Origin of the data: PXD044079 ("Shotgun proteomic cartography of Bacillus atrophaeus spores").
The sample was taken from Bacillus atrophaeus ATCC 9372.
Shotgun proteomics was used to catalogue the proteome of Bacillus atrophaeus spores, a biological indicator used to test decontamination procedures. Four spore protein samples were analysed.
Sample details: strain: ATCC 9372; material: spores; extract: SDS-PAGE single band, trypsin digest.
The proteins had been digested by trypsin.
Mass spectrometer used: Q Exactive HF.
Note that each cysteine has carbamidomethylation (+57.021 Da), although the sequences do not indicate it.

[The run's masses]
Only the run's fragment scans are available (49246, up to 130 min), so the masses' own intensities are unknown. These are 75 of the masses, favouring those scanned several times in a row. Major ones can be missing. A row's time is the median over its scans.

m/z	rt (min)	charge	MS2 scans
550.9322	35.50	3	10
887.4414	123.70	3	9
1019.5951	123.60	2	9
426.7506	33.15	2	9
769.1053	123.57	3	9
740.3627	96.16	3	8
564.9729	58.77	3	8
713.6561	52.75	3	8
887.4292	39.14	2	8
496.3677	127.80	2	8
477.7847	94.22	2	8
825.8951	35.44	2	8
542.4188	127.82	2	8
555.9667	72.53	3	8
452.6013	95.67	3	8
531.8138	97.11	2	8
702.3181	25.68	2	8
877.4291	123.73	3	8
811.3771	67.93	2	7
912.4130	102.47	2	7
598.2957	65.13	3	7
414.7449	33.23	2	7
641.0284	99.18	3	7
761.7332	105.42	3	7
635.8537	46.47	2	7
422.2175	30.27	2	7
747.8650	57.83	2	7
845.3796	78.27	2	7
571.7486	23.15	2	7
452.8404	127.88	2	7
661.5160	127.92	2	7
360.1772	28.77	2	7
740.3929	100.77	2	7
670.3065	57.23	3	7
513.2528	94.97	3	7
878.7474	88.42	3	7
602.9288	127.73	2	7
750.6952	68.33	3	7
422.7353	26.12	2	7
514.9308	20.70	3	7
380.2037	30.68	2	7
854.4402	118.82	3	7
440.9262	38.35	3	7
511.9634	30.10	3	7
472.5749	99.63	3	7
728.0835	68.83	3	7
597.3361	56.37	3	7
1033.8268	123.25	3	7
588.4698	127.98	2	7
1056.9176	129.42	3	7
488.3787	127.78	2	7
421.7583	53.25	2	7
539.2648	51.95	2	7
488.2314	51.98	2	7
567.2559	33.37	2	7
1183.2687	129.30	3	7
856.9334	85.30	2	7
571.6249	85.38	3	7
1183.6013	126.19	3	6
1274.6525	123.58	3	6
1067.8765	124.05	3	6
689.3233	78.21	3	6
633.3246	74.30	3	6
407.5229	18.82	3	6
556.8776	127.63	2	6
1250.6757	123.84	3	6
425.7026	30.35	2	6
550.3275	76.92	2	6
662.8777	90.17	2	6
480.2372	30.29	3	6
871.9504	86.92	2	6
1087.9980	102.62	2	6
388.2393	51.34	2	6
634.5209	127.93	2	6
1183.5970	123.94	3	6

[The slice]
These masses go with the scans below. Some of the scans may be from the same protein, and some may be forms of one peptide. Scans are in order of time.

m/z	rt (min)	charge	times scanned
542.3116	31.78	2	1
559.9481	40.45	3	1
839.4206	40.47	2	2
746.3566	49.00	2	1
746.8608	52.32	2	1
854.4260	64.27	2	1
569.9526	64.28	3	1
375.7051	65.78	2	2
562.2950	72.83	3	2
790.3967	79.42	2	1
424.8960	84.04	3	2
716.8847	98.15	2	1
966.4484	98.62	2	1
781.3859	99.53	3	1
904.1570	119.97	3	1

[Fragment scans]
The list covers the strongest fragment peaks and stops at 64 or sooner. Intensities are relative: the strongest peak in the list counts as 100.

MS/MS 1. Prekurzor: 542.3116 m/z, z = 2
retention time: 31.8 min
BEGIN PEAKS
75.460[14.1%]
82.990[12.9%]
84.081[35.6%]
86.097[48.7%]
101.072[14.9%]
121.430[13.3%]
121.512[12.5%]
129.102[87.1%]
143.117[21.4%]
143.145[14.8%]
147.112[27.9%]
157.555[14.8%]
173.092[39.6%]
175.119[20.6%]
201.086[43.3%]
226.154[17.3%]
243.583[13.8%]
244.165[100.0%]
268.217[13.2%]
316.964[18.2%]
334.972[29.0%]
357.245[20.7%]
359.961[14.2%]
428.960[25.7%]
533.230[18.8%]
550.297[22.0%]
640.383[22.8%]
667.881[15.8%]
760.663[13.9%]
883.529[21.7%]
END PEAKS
Leading candidate: AENGNIKIPK (prob. 0.90)
Protein: Ferrichrome ABC transporter ferrichrome-binding lipoprotein (BATR1942_14595, A0ABM5M103)
Labelled peaks: {"immonium K-NH3": 84.081, "immonium L/I": 86.097, "y1-H2O": 129.102, "y1": 147.112, "a2": 173.092, "b2": 201.086, "y2-H2O": 226.154, "y2": 244.165, "y3": 357.245, "y8": 883.529}

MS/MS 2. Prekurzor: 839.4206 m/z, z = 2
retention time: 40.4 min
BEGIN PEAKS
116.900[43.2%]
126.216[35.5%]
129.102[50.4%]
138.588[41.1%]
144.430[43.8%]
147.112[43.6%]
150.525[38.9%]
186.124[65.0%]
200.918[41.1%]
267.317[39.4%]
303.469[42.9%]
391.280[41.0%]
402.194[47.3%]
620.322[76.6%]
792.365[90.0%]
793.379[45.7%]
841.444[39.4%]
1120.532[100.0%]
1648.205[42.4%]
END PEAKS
Leading candidate: GKTDGVTNIGDGTSVEK (prob. 0.90)
Protein: Ferrichrome ABC transporter ferrichrome-binding lipoprotein (BATR1942_14595, A0ABM5M103)
Labelled peaks: {"y1-H2O": 129.102, "y1": 147.112, "b2": 186.124, "b4": 402.194, "y6": 620.322, "y8": 792.365, "y11": 1120.532}

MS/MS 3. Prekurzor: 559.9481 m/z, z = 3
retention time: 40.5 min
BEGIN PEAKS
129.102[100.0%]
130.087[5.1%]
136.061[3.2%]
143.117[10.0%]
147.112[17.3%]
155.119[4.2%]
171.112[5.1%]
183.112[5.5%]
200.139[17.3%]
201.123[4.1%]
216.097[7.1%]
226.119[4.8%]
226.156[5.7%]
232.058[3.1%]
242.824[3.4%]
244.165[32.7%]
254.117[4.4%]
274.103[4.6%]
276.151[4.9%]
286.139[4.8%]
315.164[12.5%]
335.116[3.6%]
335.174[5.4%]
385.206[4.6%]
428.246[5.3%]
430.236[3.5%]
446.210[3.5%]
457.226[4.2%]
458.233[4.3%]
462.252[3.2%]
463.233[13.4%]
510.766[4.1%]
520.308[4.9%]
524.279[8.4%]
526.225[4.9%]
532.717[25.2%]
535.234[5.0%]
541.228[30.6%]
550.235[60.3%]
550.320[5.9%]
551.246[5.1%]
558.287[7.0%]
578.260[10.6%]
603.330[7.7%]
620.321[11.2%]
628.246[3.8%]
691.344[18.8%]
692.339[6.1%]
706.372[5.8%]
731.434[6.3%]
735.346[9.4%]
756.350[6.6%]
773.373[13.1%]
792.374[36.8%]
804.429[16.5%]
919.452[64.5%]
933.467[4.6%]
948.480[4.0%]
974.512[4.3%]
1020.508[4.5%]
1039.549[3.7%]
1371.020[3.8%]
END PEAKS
Same neutral mass as scan 2, in a different charge state and at about the same time. Shared peaks include scan 2's y1, y6 and y8.
Leading candidate: GKTDGVTNIGDGTSVEK (prob. 0.99)
Protein: Ferrichrome ABC transporter ferrichrome-binding lipoprotein (BATR1942_14595, A0ABM5M103)
Labelled peaks: {"y1-H2O": 129.102, "y1-NH3": 130.087, "y1": 147.112, "y2": 276.151, "y4": 462.252, "b10-H2O^2+": 463.233, "b6": 558.287, "y6": 620.321, "y7": 735.346, "b8-NH3": 756.350, "b8": 773.373, "y8": 792.374}

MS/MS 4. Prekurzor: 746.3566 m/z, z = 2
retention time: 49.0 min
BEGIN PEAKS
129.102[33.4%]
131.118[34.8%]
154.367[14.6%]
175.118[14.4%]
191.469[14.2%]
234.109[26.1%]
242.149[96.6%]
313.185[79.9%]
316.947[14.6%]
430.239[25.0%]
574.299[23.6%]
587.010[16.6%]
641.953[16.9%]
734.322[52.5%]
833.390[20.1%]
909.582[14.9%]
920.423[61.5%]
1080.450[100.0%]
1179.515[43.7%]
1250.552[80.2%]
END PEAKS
Leading candidate: LQAVCSVCGSPASR (prob. 0.99)
Protein: Thymidine kinase (tdk, A0ABM5M272)
Labelled peaks: {"y1": 175.118, "b2": 242.149, "b3": 313.185, "y4": 430.239, "y6": 574.299, "y7": 734.322, "y8": 833.390, "y9": 920.423, "y10": 1080.450, "y11": 1179.515, "y12": 1250.552}

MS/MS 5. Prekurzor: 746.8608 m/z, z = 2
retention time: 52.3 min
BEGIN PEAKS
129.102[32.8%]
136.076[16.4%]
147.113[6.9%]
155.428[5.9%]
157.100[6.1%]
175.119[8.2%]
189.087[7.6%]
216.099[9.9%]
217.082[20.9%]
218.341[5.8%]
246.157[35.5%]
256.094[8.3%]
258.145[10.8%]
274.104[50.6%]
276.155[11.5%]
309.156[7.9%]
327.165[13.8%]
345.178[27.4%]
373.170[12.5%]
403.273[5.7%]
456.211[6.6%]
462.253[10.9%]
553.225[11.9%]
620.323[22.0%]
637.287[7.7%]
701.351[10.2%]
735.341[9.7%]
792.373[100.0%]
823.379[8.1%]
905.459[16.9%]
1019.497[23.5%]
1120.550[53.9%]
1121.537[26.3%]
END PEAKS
Relative to scan 3, this peptide measures about 185.12 Da lighter. The peaks in common include scan 3's y1, y2, y4, y6, y7 and y8. Shifted by that mass: that scan's b6 to 373.170 (b4 here).
Leading candidate: TDGVTNIGDGTSVEK (prob. 0.99)
Protein: Ferrichrome ABC transporter ferrichrome-binding lipoprotein (BATR1942_14595, A0ABM5M103)
Labelled peaks: {"y1-H2O": 129.102, "y1": 147.113, "a2": 189.087, "internal TN": 216.099, "b2": 217.082, "b3-H2O": 256.094, "y2-H2O": 258.145, "b3": 274.104, "y2": 276.155, "a4": 345.178, "b4": 373.170, "b5-H2O": 456.211, "y4": 462.253, "y6": 620.323, "b7": 701.351, "y7": 735.341, "y8": 792.373, "y9": 905.459, "y10": 1019.497, "y11": 1120.550}

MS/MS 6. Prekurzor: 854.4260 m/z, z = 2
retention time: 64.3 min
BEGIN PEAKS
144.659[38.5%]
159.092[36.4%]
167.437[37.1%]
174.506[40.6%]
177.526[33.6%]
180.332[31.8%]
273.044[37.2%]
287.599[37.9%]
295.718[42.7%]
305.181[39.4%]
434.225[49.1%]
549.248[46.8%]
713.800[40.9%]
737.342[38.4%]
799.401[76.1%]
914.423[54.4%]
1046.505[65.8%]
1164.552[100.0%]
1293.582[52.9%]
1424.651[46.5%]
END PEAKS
Leading candidate: VAIMEHLDHIDESAK (prob. 0.99)
Protein: Shikimate dehydrogenase (NADP(+)) (aroE, A0ABM5LZ85)
Labelled peaks: {"y3": 305.181, "y4": 434.225, "y5": 549.248, "y7": 799.401, "y8": 914.423, "b9": 1046.505, "y10": 1164.552, "y11": 1293.582, "y12": 1424.651}

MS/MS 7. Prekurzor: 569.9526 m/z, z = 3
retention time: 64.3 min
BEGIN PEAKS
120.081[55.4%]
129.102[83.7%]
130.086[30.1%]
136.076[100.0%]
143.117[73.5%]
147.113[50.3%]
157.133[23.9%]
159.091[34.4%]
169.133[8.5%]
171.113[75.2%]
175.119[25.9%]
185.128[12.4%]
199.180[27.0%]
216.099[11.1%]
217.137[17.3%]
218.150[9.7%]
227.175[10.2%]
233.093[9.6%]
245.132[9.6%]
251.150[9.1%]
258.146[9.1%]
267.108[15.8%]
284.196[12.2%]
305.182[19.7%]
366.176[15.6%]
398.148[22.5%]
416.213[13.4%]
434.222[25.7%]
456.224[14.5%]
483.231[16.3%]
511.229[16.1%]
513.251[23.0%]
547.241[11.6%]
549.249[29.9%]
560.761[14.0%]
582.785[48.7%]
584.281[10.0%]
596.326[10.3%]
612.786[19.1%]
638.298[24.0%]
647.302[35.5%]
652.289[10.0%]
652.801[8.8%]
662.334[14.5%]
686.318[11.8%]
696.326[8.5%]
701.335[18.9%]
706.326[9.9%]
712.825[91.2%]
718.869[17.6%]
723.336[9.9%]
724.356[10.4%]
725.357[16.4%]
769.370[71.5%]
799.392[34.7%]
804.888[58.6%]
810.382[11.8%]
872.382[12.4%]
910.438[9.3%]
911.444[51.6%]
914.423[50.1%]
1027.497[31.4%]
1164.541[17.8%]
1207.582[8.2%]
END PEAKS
Same neutral mass as scan 6, in a different charge state and at about the same time. The peaks in common include scan 6's y3, y4, y5, y7 and y8.
Leading candidate: VAIMEHLDHIDESAK (prob. 0.99)
Protein: Shikimate dehydrogenase (NADP(+)) (aroE, A0ABM5LZ85)
Labelled peaks: {"y1-H2O": 129.102, "y1-NH3": 130.086, "a2": 143.117, "y1": 147.113, "internal AI-CO": 157.133, "b2": 171.113, "internal AI": 185.128, "internal IM-CO": 217.137, "y2": 218.150, "internal IM": 245.132, "internal HL": 251.150, "internal EH": 267.108, "b3": 284.196, "y3": 305.182, "internal HLD": 366.176, "internal MEH": 398.148, "y4-H2O": 416.213, "y4": 434.222, "internal IMEH": 511.229, "y13^3+": 513.251, "y5": 549.249, "y10^2+": 582.785, "y11-H2O^2+": 638.298, "y11^2+": 647.302, "y6": 662.334, "y12^2+": 712.825, "y13^2+": 769.370, "y7": 799.392, "y14^2+": 804.888, "y8": 914.423, "y9": 1027.497}

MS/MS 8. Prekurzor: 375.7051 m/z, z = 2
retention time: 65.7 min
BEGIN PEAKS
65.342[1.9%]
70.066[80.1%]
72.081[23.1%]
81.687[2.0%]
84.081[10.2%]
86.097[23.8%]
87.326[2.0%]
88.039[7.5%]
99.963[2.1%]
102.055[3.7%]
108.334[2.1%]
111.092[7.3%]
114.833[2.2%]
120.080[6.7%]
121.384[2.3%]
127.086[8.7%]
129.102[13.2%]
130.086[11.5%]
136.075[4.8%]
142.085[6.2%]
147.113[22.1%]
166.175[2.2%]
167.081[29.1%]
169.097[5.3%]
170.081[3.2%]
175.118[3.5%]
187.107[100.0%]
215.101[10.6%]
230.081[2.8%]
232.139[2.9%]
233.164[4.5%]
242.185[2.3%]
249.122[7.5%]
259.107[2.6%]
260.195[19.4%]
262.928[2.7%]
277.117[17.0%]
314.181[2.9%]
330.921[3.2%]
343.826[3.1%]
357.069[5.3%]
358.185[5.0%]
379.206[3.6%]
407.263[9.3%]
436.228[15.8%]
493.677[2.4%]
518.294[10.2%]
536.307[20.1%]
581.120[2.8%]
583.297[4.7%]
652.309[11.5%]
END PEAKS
Leading candidate: no peptide assigned

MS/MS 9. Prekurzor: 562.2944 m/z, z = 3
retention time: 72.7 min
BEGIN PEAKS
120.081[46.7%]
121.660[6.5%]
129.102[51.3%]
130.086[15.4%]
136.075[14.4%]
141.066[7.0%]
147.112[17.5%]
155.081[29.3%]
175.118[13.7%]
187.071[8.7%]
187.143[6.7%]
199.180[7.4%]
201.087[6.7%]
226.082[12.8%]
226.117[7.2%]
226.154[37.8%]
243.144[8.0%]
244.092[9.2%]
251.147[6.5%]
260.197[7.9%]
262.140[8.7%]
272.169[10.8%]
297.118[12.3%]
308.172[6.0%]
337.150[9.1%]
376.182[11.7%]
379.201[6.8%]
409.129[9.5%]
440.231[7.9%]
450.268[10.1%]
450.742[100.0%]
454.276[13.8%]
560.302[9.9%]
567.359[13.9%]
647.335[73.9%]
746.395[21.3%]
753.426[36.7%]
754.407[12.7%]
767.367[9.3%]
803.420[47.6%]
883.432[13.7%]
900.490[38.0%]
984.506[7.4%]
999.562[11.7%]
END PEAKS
Leading candidate: ENAENKVFGELGHLK (prob. 0.99)
Protein: tRNA-2-methylthio-N(6)-dimethylallyladenosine synthase (miaB, A0ABM5LWX0)
Labelled peaks: {"immonium F": 120.081, "y1-H2O": 129.102, "y1-NH3": 130.086, "y1": 147.112, "internal GE": 187.071, "internal AE": 201.087, "b2-H2O": 226.082, "internal NK": 243.144, "b2": 244.092, "internal HL": 251.147, "y2": 260.197, "b3-H2O": 297.118, "internal LGH": 308.172, "y4": 454.276, "y5": 567.359, "y7": 753.426, "b7-H2O": 767.367, "y8": 900.490, "y9": 999.562}

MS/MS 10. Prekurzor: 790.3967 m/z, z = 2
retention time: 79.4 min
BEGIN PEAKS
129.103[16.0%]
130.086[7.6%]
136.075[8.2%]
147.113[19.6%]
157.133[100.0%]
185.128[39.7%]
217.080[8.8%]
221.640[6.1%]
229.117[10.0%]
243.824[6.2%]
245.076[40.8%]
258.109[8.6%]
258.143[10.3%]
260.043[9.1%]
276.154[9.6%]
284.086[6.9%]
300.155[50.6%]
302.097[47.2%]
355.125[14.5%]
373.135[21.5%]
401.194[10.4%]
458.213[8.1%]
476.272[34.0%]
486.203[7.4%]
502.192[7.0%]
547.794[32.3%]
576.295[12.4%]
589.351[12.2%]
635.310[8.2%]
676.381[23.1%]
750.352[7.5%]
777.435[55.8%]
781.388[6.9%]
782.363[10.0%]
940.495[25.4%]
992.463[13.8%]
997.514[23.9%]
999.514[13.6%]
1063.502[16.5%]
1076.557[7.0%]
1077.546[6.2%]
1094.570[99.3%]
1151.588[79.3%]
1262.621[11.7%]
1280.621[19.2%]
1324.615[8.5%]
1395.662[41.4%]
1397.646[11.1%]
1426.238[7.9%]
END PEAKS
Leading candidate: AIDEGPGYTSISLEK (prob. 0.99)
Protein: Ferrichrome ABC transporter ferrichrome-binding lipoprotein (BATR1942_14595, A0ABM5M103)
Labelled peaks: {"y1-H2O": 129.103, "y1-NH3": 130.086, "immonium Y": 136.075, "y1": 147.113, "a2": 157.133, "b2": 185.128, "internal DE-CO": 217.080, "internal ID": 229.117, "internal DE": 245.076, "y2-H2O": 258.143, "y2": 276.154, "internal DEG-H2O": 284.086, "b3": 300.155, "internal DEG": 302.097, "y4": 476.272, "y10^2+": 547.794, "y11^2+": 576.295, "y5": 589.351, "y6": 676.381, "y7": 777.435, "prec-H2O^2+": 781.388, "y8": 940.495, "y9": 997.514, "y10-H2O": 1076.557, "y10-NH3": 1077.546, "y10": 1094.570, "y11": 1151.588, "y12-H2O": 1262.621, "y12": 1280.621, "y13": 1395.662}

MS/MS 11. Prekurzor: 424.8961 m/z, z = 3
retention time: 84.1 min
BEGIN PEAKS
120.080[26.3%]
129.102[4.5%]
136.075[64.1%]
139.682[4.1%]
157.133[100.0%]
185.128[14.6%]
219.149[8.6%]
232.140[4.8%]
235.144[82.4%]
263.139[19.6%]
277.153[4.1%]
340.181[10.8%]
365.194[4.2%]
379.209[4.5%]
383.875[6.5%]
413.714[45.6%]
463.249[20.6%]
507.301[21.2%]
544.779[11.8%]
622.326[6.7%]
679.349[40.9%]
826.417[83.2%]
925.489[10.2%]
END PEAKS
Leading candidate: AIYVFGDKFGR (prob. 0.99)
Protein: Ferrichrome ABC transporter ferrichrome-binding lipoprotein (BATR1942_14595, A0ABM5M103)
Labelled peaks: {"immonium F": 120.080, "immonium Y": 136.075, "a2": 157.133, "b2": 185.128, "y2": 232.140, "internal YV-CO": 235.144, "internal YV": 263.139, "internal IY": 277.153, "y6^2+": 340.181, "y3": 379.209, "y7^2+": 413.714, "y8^2+": 463.249, "y4": 507.301, "y9^2+": 544.779, "y5": 622.326, "y6": 679.349, "y7": 826.417, "y8": 925.489}

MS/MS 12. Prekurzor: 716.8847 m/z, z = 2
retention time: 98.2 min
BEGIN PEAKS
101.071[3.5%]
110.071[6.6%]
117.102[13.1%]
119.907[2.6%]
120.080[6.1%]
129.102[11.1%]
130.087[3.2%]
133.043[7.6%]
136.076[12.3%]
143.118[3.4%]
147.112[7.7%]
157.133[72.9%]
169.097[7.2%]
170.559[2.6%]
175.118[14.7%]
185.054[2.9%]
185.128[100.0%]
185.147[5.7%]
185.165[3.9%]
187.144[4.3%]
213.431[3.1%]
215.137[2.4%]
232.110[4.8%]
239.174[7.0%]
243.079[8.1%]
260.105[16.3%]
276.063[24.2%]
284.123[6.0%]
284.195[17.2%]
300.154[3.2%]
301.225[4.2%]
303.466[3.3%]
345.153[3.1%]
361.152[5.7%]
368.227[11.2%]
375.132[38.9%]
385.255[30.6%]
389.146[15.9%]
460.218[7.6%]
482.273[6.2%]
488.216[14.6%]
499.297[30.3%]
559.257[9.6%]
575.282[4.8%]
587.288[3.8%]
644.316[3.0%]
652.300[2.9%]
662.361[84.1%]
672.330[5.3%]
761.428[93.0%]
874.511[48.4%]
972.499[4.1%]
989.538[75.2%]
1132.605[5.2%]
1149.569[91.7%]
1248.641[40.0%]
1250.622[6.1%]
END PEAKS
Leading candidate: AIVCDIVYNPIR (prob. 0.99)
Protein: Shikimate dehydrogenase (NADP(+)) (aroE, A0ABM5LZ85)
Labelled peaks: {"immonium C(cam)": 133.043, "immonium Y": 136.076, "a2": 157.133, "y1": 175.118, "b2": 185.128, "internal VC-CO": 232.110, "internal VC": 260.105, "internal CD": 276.063, "b3": 284.195, "y3-NH3": 368.227, "internal VCD": 375.132, "y3": 385.255, "internal CDI": 389.146, "y4-NH3": 482.273, "internal IVCD": 488.216, "y4": 499.297, "b5": 559.257, "y9^2+": 575.282, "y5": 662.361, "b6": 672.330, "y6": 761.428, "y7": 874.511, "y8": 989.538, "y9": 1149.569, "y10": 1248.641}

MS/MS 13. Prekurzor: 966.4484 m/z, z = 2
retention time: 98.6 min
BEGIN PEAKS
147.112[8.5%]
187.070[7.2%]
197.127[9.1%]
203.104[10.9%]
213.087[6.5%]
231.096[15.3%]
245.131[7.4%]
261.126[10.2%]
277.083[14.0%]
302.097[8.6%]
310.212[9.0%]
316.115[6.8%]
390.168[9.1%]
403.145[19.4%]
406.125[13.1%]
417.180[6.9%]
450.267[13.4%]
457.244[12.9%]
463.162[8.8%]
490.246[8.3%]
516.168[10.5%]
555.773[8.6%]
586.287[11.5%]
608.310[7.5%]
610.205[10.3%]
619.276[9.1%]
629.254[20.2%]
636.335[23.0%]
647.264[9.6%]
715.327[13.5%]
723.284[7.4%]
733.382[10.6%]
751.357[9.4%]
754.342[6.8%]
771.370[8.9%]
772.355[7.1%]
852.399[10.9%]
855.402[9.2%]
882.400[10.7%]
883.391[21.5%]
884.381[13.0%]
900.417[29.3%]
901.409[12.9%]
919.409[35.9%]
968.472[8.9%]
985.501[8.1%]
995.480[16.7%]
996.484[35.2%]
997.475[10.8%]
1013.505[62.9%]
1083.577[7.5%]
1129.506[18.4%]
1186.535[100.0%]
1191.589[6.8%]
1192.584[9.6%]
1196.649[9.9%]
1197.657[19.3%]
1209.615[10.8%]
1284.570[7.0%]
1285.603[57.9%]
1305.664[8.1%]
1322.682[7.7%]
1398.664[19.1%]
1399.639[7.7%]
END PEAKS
Leading candidate: TEGDMLVGYNTDGEGFVK (prob. 0.90)
Protein: Shikimate dehydrogenase (NADP(+)) (aroE, A0ABM5LZ85)
Labelled peaks: {"y1": 147.112, "a2": 203.104, "b2-H2O": 213.087, "b2": 231.096, "internal EGD": 302.097, "b4": 403.145, "internal GDML": 417.180, "y4": 450.267, "b5-H2O": 516.168, "a6": 619.276, "b6-H2O": 629.254, "y6": 636.335, "b6": 647.264, "y7": 751.357, "y8": 852.399, "y10": 1129.506, "y11": 1186.535, "y12": 1285.603, "y13": 1398.664}
Probable co-eluting peptide: QLQHTYEIPVLM(+15.99)EEGE, 2+, precursor 966.46. Ions: y4 463.162, b5 608.310, y6 723.284, b6 771.370, b7 900.417, b8 1013.505, b10 1209.615

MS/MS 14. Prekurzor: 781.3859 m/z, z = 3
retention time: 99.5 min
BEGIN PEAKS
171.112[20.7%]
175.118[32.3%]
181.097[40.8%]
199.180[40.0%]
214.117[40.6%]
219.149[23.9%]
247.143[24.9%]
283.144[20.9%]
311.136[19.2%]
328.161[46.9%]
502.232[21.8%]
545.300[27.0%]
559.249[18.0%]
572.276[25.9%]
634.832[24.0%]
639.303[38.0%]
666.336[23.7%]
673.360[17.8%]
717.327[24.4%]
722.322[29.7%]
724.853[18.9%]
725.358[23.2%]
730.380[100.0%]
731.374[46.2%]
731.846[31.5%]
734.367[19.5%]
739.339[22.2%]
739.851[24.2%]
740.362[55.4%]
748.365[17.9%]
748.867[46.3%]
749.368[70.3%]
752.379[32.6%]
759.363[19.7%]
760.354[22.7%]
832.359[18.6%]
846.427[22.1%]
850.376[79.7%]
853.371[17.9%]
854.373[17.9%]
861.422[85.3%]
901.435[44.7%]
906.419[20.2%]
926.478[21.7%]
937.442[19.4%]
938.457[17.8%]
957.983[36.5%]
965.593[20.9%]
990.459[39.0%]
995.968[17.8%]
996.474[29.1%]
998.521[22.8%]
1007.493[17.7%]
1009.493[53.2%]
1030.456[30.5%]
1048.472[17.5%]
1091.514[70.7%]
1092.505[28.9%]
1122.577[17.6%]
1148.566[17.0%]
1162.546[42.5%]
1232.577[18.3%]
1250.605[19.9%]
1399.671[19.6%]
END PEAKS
Leading candidate: no peptide assigned

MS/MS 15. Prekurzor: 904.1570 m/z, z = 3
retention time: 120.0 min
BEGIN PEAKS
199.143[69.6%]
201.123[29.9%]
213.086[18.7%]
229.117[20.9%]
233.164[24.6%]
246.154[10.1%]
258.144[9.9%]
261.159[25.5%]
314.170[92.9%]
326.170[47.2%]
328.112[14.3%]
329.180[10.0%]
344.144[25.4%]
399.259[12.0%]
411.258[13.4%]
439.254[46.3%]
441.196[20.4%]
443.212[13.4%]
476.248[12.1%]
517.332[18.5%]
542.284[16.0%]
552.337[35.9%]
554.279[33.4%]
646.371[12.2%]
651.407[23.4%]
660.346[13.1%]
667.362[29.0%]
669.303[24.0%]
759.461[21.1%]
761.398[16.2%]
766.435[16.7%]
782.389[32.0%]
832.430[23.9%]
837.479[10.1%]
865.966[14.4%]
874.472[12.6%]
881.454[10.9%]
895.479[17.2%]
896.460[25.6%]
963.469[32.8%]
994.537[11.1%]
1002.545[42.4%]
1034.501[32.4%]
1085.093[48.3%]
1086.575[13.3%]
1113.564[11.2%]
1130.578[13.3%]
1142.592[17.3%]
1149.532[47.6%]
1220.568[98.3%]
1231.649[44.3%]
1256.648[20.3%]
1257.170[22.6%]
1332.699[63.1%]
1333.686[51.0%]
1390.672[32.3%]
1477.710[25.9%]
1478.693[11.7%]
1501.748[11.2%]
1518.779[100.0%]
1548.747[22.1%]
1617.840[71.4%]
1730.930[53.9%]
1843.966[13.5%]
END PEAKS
Leading candidate: VVDLDPDLIIVWTTQGADIEKLEK (prob. 0.99)
Protein: Ferrichrome ABC transporter ferrichrome-binding lipoprotein (BATR1942_14595, A0ABM5M103)
Labelled peaks: {"b2": 199.143, "internal DL-CO": 201.123, "internal DP": 213.086, "internal DL": 229.117, "y2-H2O": 258.144, "b3": 314.170, "internal LDP": 326.170, "internal DPD": 328.112, "internal DLD": 344.144, "internal PDLI": 439.254, "internal DLDP": 441.196, "internal VDLD": 443.212, "y4": 517.332, "b5": 542.284, "internal PDLII": 552.337, "y5": 646.371, "internal PDLIIV": 651.407, "y6": 759.461, "y15^2+": 865.966, "y7": 874.472, "y9": 1002.545, "y19^2+": 1085.093, "y10-NH3": 1113.564, "y20^2+": 1142.592, "y11": 1231.649, "y22^2+": 1256.648, "y12": 1332.699, "y13-NH3": 1501.748, "y13": 1518.779, "y14": 1617.840, "y15": 1730.930}
Probable co-eluting peptide: FLASGIADAMATWVEAR, 2+, precursor 904.95. Ions: y2 246.154, b2 261.159, b5 476.248, y5 660.346, y7 832.430, y8 963.469, y9 1034.501, y10 1149.532, y11 1220.568, y13 1390.672, y14 1477.710, y15 1548.747

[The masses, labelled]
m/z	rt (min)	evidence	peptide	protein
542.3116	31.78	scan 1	AENGNIKIPK	Ferrichrome ABC transporter ferrichrome-binding lipoprotein (A0ABM5M103)
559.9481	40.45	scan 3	GKTDGVTNIGDGTSVEK	Ferrichrome ABC transporter ferrichrome-binding lipoprotein (A0ABM5M103)
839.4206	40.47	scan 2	GKTDGVTNIGDGTSVEK	Ferrichrome ABC transporter ferrichrome-binding lipoprotein (A0ABM5M103)
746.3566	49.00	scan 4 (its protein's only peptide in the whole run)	LQAVCSVCGSPASR	tdk (rests on one peptide)
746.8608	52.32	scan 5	TDGVTNIGDGTSVEK	Ferrichrome ABC transporter ferrichrome-binding lipoprotein (A0ABM5M103)
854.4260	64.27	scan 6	VAIMEHLDHIDESAK	aroE
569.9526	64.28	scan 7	VAIMEHLDHIDESAK	aroE
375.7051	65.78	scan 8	unknown	-
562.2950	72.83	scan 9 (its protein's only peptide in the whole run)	ENAENKVFGELGHLK	miaB (rests on one peptide)
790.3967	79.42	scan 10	AIDEGPGYTSISLEK	Ferrichrome ABC transporter ferrichrome-binding lipoprotein (A0ABM5M103)
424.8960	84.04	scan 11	AIYVFGDKFGR	Ferrichrome ABC transporter ferrichrome-binding lipoprotein (A0ABM5M103)
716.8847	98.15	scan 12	AIVCDIVYNPIR	aroE
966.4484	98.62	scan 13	TEGDMLVGYNTDGEGFVK	aroE
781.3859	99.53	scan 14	unknown	-
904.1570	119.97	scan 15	VVDLDPDLIIVWTTQGADIEKLEK	Ferrichrome ABC transporter ferrichrome-binding lipoprotein (A0ABM5M103)

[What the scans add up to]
- Scans 1, 2, 3, 5, 10, 11 and 15: 6 peptides of Ferrichrome ABC transporter ferrichrome-binding lipoprotein (BATR1942_14595, A0ABM5M103). These scans cover residues 48-57, 95-135, 202-212 and 233-247 of its 316 residues.
- Scans 6, 7, 12 and 13: 3 peptides of Shikimate dehydrogenase (NADP(+)) (aroE, A0ABM5LZ85). These scans cover residues 67-81, 91-108 and 214-225 of its 280 residues.